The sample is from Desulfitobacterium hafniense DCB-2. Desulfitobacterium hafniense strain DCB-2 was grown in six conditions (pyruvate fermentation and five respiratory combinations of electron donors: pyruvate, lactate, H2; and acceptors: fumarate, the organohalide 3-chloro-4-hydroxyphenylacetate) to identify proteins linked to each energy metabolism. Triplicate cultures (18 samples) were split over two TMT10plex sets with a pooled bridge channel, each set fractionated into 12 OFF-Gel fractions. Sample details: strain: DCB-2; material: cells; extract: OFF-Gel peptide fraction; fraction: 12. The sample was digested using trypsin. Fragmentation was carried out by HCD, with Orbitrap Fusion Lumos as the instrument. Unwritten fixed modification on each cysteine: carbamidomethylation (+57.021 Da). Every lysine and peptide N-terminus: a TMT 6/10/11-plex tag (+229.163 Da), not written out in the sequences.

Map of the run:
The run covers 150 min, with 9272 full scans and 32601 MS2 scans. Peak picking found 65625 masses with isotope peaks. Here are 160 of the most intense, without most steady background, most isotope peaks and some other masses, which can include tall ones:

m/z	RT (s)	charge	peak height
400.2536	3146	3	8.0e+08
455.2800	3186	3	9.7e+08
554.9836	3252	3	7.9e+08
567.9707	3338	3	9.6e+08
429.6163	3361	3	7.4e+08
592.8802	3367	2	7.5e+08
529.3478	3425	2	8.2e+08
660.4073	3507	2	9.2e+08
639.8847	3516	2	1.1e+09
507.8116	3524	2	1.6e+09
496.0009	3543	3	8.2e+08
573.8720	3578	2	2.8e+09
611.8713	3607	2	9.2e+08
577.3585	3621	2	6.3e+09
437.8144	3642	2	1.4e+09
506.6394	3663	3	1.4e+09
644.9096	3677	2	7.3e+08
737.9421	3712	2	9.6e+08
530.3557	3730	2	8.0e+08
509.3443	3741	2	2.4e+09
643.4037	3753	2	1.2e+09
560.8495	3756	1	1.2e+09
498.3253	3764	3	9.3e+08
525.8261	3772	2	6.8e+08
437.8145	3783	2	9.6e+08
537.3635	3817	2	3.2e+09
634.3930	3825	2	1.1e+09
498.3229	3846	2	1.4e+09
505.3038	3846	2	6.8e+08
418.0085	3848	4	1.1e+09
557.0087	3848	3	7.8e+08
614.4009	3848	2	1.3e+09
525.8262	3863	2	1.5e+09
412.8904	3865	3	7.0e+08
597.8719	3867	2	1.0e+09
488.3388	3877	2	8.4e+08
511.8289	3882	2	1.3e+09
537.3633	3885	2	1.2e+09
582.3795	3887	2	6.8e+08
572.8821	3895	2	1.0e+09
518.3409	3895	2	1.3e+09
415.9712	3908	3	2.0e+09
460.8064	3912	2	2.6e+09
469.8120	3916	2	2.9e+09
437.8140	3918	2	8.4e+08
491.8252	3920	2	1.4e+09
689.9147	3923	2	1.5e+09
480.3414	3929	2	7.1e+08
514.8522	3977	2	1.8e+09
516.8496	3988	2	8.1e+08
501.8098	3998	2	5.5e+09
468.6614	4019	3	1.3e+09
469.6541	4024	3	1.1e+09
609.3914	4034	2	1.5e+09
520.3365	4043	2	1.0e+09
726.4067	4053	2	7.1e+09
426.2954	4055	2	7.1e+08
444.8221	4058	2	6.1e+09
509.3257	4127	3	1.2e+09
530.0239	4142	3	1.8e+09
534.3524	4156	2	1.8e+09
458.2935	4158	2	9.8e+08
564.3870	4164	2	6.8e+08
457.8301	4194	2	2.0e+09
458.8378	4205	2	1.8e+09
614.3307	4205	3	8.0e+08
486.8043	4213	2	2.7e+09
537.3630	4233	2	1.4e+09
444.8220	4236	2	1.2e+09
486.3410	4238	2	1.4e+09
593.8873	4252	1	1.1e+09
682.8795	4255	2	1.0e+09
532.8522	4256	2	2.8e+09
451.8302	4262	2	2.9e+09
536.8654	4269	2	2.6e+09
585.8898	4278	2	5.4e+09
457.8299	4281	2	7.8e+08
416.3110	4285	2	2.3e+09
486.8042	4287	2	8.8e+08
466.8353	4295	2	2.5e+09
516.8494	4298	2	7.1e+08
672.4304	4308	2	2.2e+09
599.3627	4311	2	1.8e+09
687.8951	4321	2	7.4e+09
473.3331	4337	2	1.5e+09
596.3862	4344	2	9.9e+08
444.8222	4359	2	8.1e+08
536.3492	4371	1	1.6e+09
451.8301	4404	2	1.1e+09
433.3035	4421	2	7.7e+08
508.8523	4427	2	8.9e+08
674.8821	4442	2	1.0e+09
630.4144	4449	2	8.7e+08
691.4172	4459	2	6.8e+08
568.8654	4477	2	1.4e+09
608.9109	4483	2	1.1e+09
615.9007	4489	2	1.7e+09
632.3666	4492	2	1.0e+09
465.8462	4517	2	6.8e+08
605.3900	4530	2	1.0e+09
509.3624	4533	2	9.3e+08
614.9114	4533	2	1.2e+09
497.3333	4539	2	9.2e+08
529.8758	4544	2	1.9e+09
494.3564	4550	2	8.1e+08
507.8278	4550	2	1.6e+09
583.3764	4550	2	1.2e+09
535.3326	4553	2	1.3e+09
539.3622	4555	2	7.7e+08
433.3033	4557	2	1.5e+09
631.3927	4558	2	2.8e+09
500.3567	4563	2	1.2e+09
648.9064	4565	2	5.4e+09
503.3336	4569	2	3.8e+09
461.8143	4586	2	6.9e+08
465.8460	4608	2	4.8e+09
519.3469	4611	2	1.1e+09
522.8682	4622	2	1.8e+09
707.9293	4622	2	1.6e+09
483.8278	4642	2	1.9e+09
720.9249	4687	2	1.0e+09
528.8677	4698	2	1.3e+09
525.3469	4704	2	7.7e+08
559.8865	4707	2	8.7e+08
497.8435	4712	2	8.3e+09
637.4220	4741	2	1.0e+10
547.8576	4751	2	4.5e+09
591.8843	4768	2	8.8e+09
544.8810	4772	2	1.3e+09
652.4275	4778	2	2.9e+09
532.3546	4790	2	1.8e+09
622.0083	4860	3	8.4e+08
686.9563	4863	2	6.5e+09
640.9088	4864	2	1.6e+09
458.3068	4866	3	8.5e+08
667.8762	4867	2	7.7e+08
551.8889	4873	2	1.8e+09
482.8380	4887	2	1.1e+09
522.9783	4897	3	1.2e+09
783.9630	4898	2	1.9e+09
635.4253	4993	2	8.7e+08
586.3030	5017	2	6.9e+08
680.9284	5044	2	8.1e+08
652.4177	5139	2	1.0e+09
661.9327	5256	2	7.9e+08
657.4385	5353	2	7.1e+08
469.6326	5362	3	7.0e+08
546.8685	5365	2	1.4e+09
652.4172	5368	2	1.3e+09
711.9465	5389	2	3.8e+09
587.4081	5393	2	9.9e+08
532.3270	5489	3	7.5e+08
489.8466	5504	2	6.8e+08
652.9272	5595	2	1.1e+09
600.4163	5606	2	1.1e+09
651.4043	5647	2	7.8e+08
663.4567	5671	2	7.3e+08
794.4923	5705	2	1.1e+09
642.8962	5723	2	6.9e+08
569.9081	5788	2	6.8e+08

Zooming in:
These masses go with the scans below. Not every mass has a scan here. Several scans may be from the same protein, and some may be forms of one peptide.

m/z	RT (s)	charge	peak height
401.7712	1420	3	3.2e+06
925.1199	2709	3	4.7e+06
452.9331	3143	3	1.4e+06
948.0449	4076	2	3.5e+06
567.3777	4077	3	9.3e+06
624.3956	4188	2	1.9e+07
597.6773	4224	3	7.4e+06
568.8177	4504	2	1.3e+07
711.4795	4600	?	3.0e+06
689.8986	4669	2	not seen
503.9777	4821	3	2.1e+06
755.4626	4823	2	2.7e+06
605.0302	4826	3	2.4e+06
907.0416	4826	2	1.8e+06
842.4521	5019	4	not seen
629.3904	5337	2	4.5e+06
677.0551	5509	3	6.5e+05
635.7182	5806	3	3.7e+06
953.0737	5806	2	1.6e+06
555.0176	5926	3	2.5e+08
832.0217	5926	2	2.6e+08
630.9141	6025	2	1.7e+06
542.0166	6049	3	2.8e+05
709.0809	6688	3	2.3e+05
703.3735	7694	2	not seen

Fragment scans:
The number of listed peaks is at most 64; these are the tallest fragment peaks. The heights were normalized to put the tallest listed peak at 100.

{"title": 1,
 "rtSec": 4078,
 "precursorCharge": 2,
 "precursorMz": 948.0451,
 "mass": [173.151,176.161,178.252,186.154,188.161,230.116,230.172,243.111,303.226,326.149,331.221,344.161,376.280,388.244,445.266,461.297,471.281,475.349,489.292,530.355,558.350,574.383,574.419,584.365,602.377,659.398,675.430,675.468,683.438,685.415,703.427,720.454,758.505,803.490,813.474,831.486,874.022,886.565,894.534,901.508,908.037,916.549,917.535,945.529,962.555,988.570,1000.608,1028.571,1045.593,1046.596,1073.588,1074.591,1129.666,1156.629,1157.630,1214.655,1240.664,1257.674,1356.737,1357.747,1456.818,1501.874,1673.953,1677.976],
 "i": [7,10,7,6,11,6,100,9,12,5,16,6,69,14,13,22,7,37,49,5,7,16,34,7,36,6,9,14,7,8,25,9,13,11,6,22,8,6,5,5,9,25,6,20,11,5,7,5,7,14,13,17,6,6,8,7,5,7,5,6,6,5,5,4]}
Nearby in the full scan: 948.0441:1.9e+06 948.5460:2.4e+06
Annotation:
230.116: int TQ
230.172: tag ion
243.111: int QN
303.226: a1
326.149: int TQN-H2O
331.221: b1
344.161: int TQN
376.280: y1
388.244: b2
461.297: a3
471.281: b3-H2O
475.349: y2
489.292: b3
574.383: a4
574.419: y3
584.365: b4-H2O
602.377: b4
675.430: a5
675.468: y4
685.415: b5-H2O
703.427: b5
758.505: y5-CH4SO
803.490: a6
813.474: b6-H2O
831.486: b6
886.565: y6-CH4SO
917.535: a7
945.529: b7
1000.608: y7-CH4SO
1045.593: a8
1046.596: y7-H2O
1073.588: b8
1074.591: b8 iso1
1156.629: b9-CH4SO
1157.630: b9-CH4SO iso1
1257.674: b10-CH4SO
ID: TGTLTQNQM(ox)TVVK (secure)

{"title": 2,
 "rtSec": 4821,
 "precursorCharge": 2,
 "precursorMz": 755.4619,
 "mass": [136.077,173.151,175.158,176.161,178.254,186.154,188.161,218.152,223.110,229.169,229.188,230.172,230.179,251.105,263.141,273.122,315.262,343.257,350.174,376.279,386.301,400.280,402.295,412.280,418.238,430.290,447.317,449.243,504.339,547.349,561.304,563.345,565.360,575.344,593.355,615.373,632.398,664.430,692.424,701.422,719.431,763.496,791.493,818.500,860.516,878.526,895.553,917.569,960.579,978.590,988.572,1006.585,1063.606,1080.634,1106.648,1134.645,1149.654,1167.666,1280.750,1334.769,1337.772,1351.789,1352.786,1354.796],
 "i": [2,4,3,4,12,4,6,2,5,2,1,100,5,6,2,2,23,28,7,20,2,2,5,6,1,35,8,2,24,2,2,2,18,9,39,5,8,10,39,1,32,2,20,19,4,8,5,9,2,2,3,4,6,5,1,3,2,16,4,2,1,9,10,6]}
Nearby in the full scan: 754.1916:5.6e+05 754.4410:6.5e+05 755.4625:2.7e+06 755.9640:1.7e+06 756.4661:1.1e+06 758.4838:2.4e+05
Annotation:
136.077: imm. Y
223.110: int SY-CO
230.172: tag ion
251.105: int SY
263.141: int YV
273.122: int SQG
315.262: a1
343.257: b1
350.174: int SYV
376.279: y1
402.295: a2
412.280: b2-H2O
430.290: b2
447.317: y2
449.243: int SYVV
504.339: y3
565.360: a3
575.344: b3-H2O
593.355: b3
615.373: y4-NH3
632.398: y4
664.430: a4
692.424: b4
701.422: y5-H2O
719.431: y5
763.496: a5
791.493: b5
818.500: y6
860.516: b6-H2O
878.526: b6
917.569: y7
978.590: a7
988.572: b7-H2O
1006.585: b7
1063.606: b8
1080.634: y8
1106.648: a9
1134.645: b9
1149.654: y9-H2O
1167.666: y9
ID: ISYVVSQGAK (secure)

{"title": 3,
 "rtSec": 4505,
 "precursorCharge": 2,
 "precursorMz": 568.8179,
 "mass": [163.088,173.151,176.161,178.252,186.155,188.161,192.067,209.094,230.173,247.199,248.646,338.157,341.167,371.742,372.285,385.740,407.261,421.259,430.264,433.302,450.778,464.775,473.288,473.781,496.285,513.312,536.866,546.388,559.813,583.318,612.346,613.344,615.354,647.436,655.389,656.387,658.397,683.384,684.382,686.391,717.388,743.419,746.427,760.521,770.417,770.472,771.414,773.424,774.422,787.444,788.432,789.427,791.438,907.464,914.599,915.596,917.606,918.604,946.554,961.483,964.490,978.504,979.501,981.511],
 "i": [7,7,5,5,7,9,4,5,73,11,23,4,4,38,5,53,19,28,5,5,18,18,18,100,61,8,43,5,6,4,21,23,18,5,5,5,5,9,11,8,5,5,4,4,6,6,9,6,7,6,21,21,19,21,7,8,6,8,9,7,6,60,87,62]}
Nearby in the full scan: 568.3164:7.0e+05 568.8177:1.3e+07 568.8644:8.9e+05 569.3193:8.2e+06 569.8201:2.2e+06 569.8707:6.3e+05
Annotation: none made
ID: unknown

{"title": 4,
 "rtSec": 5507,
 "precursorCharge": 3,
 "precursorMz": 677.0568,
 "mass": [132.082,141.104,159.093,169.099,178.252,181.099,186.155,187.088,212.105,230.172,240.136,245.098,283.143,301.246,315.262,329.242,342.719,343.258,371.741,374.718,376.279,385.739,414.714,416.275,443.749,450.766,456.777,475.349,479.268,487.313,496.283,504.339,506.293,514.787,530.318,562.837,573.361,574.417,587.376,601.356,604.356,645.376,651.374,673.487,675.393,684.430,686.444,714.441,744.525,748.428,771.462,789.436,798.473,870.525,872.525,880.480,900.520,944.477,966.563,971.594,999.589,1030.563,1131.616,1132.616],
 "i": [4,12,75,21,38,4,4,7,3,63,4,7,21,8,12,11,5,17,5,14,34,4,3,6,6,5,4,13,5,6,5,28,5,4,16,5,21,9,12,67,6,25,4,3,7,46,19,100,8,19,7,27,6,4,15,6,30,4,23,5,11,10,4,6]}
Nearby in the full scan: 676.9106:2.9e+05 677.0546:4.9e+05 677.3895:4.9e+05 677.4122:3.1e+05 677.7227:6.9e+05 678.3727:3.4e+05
Annotation:
141.104: int PA-CO
159.093: imm. W
169.099: int PA
212.105: int NP
230.172: tag ion
245.098: int PM(ox)
283.143: int PAN
301.246: a1
329.242: b1
342.719: y4-CH4SO^2
374.718: y4^2
376.279: y1
416.275: b2
487.313: y2-NH3
504.339: y2
530.318: b4
573.361: a5
587.376: y3-CH4SO
601.356: b5
651.374: y3
684.430: y4-CH4SO
686.444: a6
714.441: b6
748.428: y4
798.473: y5-CH4SO
872.525: a7
900.520: b7
966.563: y7-CH4SO
971.594: a8
999.589: b8
1030.563: y7
ID: VSGGALWVPANPM(ox)QK (secure)

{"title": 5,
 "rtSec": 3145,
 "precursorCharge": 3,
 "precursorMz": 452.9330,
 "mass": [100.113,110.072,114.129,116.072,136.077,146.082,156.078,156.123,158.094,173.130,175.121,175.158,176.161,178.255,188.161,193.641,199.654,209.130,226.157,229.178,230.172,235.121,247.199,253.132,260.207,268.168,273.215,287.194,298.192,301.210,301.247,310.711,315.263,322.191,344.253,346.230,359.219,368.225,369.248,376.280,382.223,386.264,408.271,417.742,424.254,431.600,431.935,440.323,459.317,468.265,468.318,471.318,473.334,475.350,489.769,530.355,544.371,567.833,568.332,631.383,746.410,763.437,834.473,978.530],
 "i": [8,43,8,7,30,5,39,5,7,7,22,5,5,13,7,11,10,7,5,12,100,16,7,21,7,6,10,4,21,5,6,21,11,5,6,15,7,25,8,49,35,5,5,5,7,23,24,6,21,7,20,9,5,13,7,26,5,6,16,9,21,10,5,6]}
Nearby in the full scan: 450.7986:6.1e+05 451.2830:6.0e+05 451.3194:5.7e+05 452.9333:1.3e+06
Annotation:
136.077: imm. Y
193.641: b1^2
230.172: tag ion
376.280: y1
382.223: b4^2
417.742: b5^2
431.600: precursor-CH4SO^3
431.935: precursor-CH4SO^3 iso1
459.317: y2-CH4SO
468.318: b2-NH3
530.355: y3-CH4SO
631.383: b3-NH3
746.410: b4-NH3
763.437: b4
834.473: b5
ID: RVYDAM(ox)K (uncertain)

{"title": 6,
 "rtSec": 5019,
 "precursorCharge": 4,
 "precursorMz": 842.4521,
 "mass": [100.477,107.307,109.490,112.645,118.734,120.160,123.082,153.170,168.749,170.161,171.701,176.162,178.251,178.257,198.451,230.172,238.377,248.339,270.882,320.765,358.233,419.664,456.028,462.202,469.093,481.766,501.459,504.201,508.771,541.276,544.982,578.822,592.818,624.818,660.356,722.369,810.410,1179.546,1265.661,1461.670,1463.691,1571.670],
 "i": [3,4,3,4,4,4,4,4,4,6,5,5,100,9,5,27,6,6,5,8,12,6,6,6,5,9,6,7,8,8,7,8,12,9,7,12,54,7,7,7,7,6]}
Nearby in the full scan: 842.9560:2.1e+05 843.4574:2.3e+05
Annotation: none made
ID: no peptide assigned

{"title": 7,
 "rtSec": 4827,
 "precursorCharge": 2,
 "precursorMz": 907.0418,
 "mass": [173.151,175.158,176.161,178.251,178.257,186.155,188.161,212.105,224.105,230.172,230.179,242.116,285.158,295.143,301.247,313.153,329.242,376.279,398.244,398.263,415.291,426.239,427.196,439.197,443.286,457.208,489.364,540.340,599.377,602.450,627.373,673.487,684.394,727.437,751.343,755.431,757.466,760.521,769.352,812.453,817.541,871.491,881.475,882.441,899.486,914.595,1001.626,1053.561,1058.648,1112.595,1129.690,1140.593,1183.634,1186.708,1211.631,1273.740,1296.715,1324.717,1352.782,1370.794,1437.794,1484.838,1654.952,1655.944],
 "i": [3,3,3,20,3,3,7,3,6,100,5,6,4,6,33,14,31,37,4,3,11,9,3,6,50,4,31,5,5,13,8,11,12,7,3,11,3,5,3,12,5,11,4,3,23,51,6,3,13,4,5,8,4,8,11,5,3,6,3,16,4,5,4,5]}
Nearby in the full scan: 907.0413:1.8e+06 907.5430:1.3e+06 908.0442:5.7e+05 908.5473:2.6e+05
Annotation:
212.105: int NP
224.105: int PSG-H2O
230.172: tag ion
242.116: int PSG
301.247: a1
313.153: int PSGA
329.242: b1
376.279: y1
415.291: a2
426.239: int PGSAI
443.286: b2
457.208: int PSGAGS
489.364: y2
540.340: b3
599.377: a4
602.450: y3
627.373: b4
673.487: y4
684.394: b5
727.437: a6
755.431: b6
760.521: y5
812.453: b7
817.541: y6
871.491: a8
881.475: b8-H2O
899.486: b8
914.595: y7
1001.626: y8
1053.561: b10
1058.648: y9
1112.595: a11
1129.690: y10
1140.593: b11
1183.634: a12
1186.708: y11
1211.631: b12
1273.740: y12
1296.715: a13
1324.717: b13
1352.782: y13-H2O
1370.794: y13
1437.794: b14
1484.838: y14
ID: VNPSGAGSPGSAILK (secure)

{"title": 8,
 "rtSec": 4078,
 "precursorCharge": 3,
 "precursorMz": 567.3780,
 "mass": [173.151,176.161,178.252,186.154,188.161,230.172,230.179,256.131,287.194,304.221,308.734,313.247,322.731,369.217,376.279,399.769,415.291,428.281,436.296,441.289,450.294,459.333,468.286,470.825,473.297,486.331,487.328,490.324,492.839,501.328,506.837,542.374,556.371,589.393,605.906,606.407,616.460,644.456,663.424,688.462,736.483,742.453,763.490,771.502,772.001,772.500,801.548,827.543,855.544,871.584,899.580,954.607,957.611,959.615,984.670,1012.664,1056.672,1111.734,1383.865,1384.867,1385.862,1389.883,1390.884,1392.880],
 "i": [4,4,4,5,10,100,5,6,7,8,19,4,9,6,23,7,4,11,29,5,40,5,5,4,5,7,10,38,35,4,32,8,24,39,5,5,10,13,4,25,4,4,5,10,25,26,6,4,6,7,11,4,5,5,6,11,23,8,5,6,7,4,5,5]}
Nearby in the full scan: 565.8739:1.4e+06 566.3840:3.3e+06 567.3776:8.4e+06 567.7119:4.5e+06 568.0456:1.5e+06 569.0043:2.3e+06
Annotation:
230.172: tag ion
256.131: int PGT
287.194: b1
322.731: b2^2
369.217: int PGTI
376.279: y1
399.769: b4^2
441.289: b5-H2O^2
450.294: b5^2
468.286: int PGTIV
473.297: y2-NH3
490.324: y2
506.837: b6^2
556.371: b7^2
589.393: y3
605.906: b8^2
606.407: b8^2 iso1
616.460: a2
644.456: b2
688.462: y4
801.548: y5
871.584: a5
899.580: b5
959.615: y7
984.670: a6
1012.664: b6
1056.672: y8
1111.734: b7
ID: GKPGTIVVNK (secure)

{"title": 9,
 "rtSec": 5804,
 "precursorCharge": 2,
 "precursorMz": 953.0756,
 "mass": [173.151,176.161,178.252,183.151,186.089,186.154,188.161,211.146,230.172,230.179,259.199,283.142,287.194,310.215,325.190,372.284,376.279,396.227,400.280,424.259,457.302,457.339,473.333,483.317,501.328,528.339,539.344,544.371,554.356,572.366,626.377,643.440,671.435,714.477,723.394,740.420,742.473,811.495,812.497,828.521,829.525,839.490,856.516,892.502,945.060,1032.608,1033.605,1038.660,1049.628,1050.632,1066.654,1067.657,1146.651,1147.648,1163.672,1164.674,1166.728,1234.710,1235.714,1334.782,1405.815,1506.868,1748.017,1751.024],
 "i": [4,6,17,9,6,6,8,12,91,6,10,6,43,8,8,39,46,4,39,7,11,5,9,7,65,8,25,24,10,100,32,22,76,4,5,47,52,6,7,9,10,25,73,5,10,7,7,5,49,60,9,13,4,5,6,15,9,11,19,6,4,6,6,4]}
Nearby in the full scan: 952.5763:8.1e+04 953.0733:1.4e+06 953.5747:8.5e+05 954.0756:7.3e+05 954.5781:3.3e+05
Annotation:
183.151: int PL-CO
186.089: int AN
211.146: int PL
230.172: tag ion
259.199: a1
283.142: int ANP
287.194: b1
310.215: int PLV
325.190: int NPL
372.284: a2
376.279: y1
396.227: int ANPL
400.280: b2
424.259: int NPLV
473.333: a3
483.317: b3-H2O
501.328: b3
539.344: y2
544.371: a4
554.356: b4-H2O
572.366: b4
626.377: y3
643.440: a5
671.435: b5
714.477: a6
723.394: y4-NH3
740.420: y4
742.473: b6
828.521: a7
839.490: y5
856.516: b7
1032.608: y7-NH3
1033.605: y7-NH3 iso1
1038.660: a9
1049.628: y7
1050.632: y7 iso1
1066.654: b9
1146.651: y8-NH3
1147.648: y8-NH3 iso1
1163.672: y8
1234.710: y9
ID: GITAVANPLVNSYK (secure)

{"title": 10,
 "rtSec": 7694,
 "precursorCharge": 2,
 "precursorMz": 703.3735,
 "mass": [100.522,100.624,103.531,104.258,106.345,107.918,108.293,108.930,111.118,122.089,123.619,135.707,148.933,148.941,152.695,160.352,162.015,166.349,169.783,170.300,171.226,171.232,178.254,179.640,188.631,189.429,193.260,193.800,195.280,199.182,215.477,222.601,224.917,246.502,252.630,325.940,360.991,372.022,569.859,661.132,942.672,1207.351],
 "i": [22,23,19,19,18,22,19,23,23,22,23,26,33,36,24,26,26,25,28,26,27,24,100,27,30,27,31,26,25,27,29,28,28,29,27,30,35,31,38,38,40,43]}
Annotation: none made
ID: none found

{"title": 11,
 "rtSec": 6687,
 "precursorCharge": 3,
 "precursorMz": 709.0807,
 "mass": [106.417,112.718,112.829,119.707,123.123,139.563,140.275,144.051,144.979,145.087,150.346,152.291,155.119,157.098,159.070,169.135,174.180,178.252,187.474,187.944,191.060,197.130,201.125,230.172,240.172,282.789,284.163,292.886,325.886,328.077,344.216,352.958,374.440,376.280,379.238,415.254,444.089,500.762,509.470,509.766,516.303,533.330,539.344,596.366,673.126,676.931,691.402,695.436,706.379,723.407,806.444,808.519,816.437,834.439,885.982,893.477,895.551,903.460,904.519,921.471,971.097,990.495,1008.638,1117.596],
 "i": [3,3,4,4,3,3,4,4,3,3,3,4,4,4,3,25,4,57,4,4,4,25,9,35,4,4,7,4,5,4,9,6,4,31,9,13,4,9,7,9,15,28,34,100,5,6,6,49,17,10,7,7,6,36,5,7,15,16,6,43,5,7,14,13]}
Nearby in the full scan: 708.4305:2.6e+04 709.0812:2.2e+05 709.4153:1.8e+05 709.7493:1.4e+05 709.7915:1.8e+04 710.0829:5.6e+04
Annotation:
157.098: int VG
169.135: int PV-CO
197.130: int PV
201.125: int LS
230.172: tag ion
284.163: int SPV
344.216: b1
376.280: y1
415.254: b2
516.303: b3
539.344: y2
596.366: y3
695.436: y4
706.379: b4
806.444: a5
808.519: y5
834.439: b5
893.477: a6
895.551: y6
903.460: b6-H2O
921.471: b6
1008.638: y7
1117.596: b8
ID: NATW(kyn)QSPVLSLVGYK (probable)

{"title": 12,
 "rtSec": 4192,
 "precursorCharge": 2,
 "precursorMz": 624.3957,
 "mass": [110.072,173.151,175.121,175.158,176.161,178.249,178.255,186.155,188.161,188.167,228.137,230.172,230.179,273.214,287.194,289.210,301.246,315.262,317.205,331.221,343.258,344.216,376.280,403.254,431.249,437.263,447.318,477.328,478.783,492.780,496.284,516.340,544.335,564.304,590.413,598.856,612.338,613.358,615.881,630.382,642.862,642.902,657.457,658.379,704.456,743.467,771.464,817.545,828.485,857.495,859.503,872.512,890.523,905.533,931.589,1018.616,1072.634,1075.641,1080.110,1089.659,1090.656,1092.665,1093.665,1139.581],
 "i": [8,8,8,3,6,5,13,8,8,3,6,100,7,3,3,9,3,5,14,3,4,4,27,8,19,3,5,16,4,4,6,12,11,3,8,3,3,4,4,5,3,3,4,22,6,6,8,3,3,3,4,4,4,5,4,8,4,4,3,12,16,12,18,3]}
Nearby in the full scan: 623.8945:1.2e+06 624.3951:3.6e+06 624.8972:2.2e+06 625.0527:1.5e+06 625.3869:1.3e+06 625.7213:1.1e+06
Annotation:
230.172: tag ion
289.210: a1
317.205: b1
344.216: y4-NH3^2
376.280: y1
403.254: a2
431.249: b2
477.328: y2
516.340: a3
544.335: b3
590.413: y3
615.881: precursor-NH3^2
630.382: a4
658.379: b4
704.456: y4
743.467: a5
771.464: b5
817.545: y5
872.512: b6
931.589: y6
ID: SNLNLTK (probable)

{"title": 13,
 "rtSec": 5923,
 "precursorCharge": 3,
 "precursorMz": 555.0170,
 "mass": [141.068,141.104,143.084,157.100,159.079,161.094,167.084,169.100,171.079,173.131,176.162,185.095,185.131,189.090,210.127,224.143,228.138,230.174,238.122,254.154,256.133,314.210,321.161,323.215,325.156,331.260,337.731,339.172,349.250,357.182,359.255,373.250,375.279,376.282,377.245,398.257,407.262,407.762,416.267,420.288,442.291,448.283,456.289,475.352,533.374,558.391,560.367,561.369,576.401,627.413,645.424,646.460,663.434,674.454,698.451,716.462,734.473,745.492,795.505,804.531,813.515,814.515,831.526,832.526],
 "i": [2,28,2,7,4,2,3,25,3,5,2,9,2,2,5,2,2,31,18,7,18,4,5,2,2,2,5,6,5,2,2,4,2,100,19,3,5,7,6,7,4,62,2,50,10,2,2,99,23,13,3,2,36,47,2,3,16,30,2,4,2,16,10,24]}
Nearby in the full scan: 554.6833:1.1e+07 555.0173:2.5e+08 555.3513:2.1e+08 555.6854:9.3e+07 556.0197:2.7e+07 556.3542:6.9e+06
Annotation:
141.068: int AS-H2O
141.104: int PA-CO
157.100: int SP-CO
159.079: int AS
161.094: int ST-CO
167.084: int SP-H2O
169.100: int PA
171.079: int ST-H2O
185.095: int SP
185.131: int AI
189.090: int ST
230.174: tag ion
238.122: int ASP-H2O
256.133: int ASP
323.215: y4-H2O^2
349.250: a1
357.182: int PAST
359.255: y1-NH3
376.282: y1
377.245: b1
407.262: y6-H2O^2
416.267: y6^2
420.288: a2
448.283: b2
475.352: y2
533.374: a3
558.391: y3-H2O
561.369: b3
576.401: y3
645.424: y4-H2O
646.460: a4
663.434: y4
674.454: b4
716.462: y5-H2O
734.473: y5
745.492: b5
804.531: a6
813.515: y6-H2O
814.515: b6-H2O
831.526: y6
832.526: b6
ID: FAIIASPASTVK (secure)

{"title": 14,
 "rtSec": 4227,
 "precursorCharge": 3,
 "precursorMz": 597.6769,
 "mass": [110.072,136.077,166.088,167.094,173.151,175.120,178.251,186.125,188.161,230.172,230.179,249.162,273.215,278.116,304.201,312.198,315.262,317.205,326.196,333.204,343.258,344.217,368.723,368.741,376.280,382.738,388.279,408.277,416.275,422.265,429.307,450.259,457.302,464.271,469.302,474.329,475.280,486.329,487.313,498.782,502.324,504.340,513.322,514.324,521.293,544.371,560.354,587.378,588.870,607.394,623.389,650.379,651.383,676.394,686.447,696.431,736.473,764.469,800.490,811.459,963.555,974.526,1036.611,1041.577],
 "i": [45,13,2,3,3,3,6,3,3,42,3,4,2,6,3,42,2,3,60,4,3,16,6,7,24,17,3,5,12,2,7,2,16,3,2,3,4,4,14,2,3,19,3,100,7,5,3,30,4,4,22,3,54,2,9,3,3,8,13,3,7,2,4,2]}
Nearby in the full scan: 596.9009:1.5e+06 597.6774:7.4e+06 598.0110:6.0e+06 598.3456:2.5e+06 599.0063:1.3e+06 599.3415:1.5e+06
Annotation:
110.072: imm. H
136.077: imm. Y
230.172: tag ion
278.116: int YN
326.196: b4^2
344.217: b1
376.280: y1
382.738: b5^2
429.307: a2
457.302: b2
464.271: b6^2
486.329: a3
487.313: y2-NH3
504.340: y2
514.324: b3
521.293: b7^2
587.378: y3-CH4SO
623.389: a4
651.383: b4
686.447: y4-CH4SO
736.473: a5
764.469: b5
800.490: y5-CH4SO
963.555: y6-CH4SO
1041.577: b7
ID: NLGHLYNVM(ox)QK (uncertain) or NLGHLYNM(ox)VQK (uncertain)
Two adjacent residues could be the other way round.

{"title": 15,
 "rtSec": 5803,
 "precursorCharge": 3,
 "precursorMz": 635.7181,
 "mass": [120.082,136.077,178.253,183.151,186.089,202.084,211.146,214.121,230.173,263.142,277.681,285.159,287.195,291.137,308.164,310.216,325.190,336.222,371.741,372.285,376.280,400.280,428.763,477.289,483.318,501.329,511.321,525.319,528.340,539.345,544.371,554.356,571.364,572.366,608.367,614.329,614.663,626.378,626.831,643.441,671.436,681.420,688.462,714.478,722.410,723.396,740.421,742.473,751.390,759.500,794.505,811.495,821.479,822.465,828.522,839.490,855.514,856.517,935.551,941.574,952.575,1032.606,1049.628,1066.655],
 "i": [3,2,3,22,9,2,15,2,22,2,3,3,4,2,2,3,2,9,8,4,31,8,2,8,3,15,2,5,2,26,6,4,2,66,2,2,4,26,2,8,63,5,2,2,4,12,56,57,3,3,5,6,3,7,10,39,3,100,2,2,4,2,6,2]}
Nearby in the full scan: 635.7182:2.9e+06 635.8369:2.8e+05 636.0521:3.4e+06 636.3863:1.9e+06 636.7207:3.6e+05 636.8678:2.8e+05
The same neutral mass as scan 9, at another charge and at about the same time. Recurring here: scan 9's b7, b9, y1, y2, y3, y4, y5 and y7.
Annotation:
136.077: imm. Y
183.151: int PL-CO
186.089: int AN
202.084: int NS
211.146: int PL
214.121: int VN
230.173: tag ion
285.159: int VAN
287.195: b1
310.216: int PLV
325.190: int NPL
372.285: a2
376.280: y1
400.280: b2
483.318: b3-H2O
501.329: b3
525.319: y7^2
539.345: y2
544.371: a4
554.356: b4-H2O
572.366: b4
608.367: y3-H2O
626.378: y3
643.441: a5
671.436: b5
714.478: a6
722.410: y4-H2O
723.396: y4-NH3
740.421: y4
742.473: b6
821.479: y5-H2O
822.465: y5-NH3
828.522: a7
839.490: y5
856.517: b7
952.575: y6
1032.606: y7-NH3
1049.628: y7
1066.655: b9
ID: GITAVANPLVNSYK (secure)

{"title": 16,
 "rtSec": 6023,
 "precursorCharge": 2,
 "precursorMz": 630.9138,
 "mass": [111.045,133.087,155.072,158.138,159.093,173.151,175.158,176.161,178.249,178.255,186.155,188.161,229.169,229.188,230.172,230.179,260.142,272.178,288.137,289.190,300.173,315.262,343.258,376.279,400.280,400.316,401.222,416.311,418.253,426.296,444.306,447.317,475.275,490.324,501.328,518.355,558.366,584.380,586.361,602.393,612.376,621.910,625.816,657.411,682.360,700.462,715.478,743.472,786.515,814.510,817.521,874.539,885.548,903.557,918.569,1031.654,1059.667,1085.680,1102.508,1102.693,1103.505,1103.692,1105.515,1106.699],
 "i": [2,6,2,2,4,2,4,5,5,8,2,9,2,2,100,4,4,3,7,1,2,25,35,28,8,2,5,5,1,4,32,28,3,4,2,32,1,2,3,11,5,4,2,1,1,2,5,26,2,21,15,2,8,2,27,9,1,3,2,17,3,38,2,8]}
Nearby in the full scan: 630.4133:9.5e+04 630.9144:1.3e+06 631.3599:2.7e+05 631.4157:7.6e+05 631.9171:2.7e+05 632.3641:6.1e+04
Annotation:
159.093: imm. W
230.172: tag ion
260.142: int TW-CO
272.178: int WL-CO
288.137: int TW
300.173: int WL
315.262: a1
343.258: b1
376.279: y1
401.222: int TWL
416.311: a2
426.296: b2-H2O
444.306: b2
447.317: y2
501.328: y3-NH3
518.355: y3
602.393: a3
612.376: b3-H2O
621.910: precursor-H2O^2
715.478: a4
743.472: b4
786.515: a5
814.510: b5
817.521: y5
885.548: b6
918.569: y6
ID: LTWLAAK (probable)

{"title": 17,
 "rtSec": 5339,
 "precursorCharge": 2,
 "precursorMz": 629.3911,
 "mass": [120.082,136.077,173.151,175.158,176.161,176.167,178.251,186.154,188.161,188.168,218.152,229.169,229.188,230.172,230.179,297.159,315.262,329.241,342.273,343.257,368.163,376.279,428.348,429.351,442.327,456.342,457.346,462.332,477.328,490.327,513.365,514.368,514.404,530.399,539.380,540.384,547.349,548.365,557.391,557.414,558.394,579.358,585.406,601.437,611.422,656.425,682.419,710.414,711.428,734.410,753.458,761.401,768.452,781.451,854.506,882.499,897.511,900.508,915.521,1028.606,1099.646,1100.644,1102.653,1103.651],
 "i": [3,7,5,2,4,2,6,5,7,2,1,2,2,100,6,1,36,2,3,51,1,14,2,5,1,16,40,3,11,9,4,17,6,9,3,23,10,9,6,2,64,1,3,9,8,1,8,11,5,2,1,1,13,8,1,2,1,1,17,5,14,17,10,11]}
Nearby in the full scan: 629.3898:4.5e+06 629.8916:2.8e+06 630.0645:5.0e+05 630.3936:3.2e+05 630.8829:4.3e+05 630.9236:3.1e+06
Annotation:
120.082: imm. F
136.077: imm. Y
230.172: tag ion
315.262: a1
343.257: b1
368.163: int FGY
376.279: y1
462.332: a2
477.328: y2
490.327: b2
547.349: b3
548.365: y3
682.419: a4
710.414: b4
711.428: y4
753.458: a5
768.452: y5
781.451: b5
854.506: a6
882.499: b6
897.511: y6-H2O
915.521: y6
ID: LFGYATK (secure)

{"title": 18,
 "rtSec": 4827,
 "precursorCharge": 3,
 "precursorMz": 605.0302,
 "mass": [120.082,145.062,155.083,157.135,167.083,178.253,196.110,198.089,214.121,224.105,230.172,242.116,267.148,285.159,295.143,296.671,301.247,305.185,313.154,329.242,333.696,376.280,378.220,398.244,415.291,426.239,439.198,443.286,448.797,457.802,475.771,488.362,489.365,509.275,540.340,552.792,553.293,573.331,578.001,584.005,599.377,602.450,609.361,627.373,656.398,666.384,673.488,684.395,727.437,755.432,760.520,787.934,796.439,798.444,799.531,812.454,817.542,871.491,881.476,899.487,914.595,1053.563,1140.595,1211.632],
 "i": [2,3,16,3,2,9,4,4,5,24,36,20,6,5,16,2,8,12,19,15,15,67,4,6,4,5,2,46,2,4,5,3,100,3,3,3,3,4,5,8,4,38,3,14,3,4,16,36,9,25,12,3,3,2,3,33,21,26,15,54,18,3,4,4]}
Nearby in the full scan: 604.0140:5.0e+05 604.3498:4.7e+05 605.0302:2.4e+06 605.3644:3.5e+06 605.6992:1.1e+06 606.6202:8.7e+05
The same neutral mass as scan 7, in a different charge state and at about the same time. The peaks in common include that scan's b12, y1, y2, y3, y4, y5, y6 and y7.
Annotation:
145.062: int SG
155.083: int PG
224.105: int PSG-H2O
230.172: tag ion
242.116: int PSG
301.247: a1
313.154: int PSGA
329.242: b1
376.280: y1
415.291: a2
426.239: int PGSAI
443.286: b2
448.797: y7-H2O^2
457.802: y7^2
489.365: y2
540.340: b3
599.377: a4
602.450: y3
609.361: b4-H2O
627.373: b4
656.398: a5
666.384: b5-H2O
673.488: y4
684.395: b5
727.437: a6
755.432: b6
760.520: y5
799.531: y6-H2O
812.454: b7
817.542: y6
871.491: a8
881.476: b8-H2O
899.487: b8
914.595: y7
1053.563: b10
1140.595: b11
1211.632: b12
ID: VNPSGAGSPGSAILK (secure)

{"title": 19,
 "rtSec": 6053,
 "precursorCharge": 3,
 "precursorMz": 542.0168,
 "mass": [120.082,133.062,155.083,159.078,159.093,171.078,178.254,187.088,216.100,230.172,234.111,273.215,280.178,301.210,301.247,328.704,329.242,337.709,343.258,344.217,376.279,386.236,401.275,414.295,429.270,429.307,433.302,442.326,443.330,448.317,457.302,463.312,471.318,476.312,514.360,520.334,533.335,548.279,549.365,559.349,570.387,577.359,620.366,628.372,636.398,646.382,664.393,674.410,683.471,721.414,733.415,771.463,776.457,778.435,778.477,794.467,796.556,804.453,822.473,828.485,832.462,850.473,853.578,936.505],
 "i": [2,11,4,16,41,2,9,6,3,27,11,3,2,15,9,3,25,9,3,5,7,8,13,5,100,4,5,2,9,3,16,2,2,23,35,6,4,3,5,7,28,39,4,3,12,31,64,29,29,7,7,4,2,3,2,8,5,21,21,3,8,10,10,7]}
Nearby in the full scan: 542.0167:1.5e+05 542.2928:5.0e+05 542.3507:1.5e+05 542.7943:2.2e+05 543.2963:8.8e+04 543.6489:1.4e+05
Annotation: none made
ID: unknown

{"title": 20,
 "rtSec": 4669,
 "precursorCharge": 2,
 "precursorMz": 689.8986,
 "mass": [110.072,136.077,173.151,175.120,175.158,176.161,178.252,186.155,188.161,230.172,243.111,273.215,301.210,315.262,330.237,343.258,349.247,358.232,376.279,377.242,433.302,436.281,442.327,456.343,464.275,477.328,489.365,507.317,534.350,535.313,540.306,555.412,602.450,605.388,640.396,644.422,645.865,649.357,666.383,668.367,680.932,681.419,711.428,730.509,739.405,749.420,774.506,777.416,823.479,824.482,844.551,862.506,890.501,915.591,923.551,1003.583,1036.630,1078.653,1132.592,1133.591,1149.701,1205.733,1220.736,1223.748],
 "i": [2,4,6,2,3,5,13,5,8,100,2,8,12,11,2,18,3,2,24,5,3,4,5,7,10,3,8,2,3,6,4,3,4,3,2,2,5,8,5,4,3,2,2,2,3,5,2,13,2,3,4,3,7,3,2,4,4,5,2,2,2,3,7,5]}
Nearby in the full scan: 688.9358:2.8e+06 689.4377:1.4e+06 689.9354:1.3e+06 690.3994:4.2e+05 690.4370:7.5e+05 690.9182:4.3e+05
Annotation:
136.077: imm. Y
230.172: tag ion
349.247: a1
376.279: y1
377.242: b1
477.328: y2
540.306: b2
640.396: y3
668.367: b3
711.428: y4
739.405: b4
ID: FYQAYTK (probable)
Likely also present: AYANQLIK [z=2] - b2 464.275, y2 489.365, b3 535.313, y3 602.450, b4 649.357, y4 730.509, b5 777.416, y5 844.551, b6 890.501, y6 915.591, b7 1003.583, y7 1078.653

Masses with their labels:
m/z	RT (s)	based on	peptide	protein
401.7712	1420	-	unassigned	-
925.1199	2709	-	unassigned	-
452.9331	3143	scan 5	RVYDAM(ox)K (uncertain)	Molydopterin dinucleotide-binding region (B8FQQ5), if the peptide is right
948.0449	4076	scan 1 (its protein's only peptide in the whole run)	TGTLTQNQM(ox)TVVK	P-type Ca(2+) transporter (B8FTH5) (rests on one peptide)
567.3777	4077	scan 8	GKPGTIVVNK	Fumarate reductase/succinate dehydrogenase flavoprotein domain protein (B8FWV7)
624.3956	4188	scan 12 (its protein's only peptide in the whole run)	SNLNLTK	Serine-type D-Ala-D-Ala carboxypeptidase (B8FWD0) (rests on one peptide)
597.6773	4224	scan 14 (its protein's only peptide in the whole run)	NLGHLYNVM(ox)QK (uncertain)	GTP diphosphokinase (B8FQT9), if the peptide is right (rests on one peptide)
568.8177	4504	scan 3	unassigned	-
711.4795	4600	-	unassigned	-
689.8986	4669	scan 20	FYQAYTK	NMT1/THI5 like domain protein (B8FW73)
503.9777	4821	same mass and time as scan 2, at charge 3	ISYVVSQGAK	NMT1/THI5 like domain protein (B8FW73)
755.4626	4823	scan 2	ISYVVSQGAK	NMT1/THI5 like domain protein (B8FW73)
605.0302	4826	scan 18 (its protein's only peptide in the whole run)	VNPSGAGSPGSAILK	Uncharacterized protein (B8FP95) (rests on one peptide)
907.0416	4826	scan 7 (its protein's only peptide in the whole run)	VNPSGAGSPGSAILK	Uncharacterized protein (B8FP95) (rests on one peptide)
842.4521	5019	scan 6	unassigned	-
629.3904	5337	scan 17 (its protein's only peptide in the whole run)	LFGYATK	Prevent-host-death family protein (B8FR54) (rests on one peptide)
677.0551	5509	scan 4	VSGGALWVPANPM(ox)QK	Fumarate reductase/succinate dehydrogenase flavoprotein domain protein (B8FWV7)
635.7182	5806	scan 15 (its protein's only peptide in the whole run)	GITAVANPLVNSYK	Glutamine synthetase (B8FYG7) (rests on one peptide)
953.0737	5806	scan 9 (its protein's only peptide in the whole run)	GITAVANPLVNSYK	Glutamine synthetase (B8FYG7) (rests on one peptide)
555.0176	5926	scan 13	FAIIASPASTVK	NMT1/THI5 like domain protein (B8FW73)
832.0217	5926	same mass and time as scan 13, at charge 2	FAIIASPASTVK	NMT1/THI5 like domain protein (B8FW73)
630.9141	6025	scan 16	LTWLAAK	Molydopterin dinucleotide-binding region (B8FQQ5)
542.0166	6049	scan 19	unassigned	-
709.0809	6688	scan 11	NATW(kyn)QSPVLSLVGYK	Molydopterin dinucleotide-binding region (B8FQQ5)
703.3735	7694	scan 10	unassigned	-

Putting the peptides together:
- Scans 2, 13 and 20: 3 peptides of NMT1/THI5 like domain protein (Dhaf_2659, B8FW73). These scans cover residues 125-136, 202-211 and 244-250 of its 324 residues.
- Scans 4 and 8: 2 peptides of Fumarate reductase/succinate dehydrogenase flavoprotein domain protein (Dhaf_0779, B8FWV7). These scans cover residues 91-105 and 342-351 of its 566 residues.
- Scans 11 and 16: 2 peptides of Molydopterin dinucleotide-binding region (Dhaf_1904, B8FQQ5). These scans cover residues 137-151 and 241-247 of its 753 residues. Scan 5 may belong here too.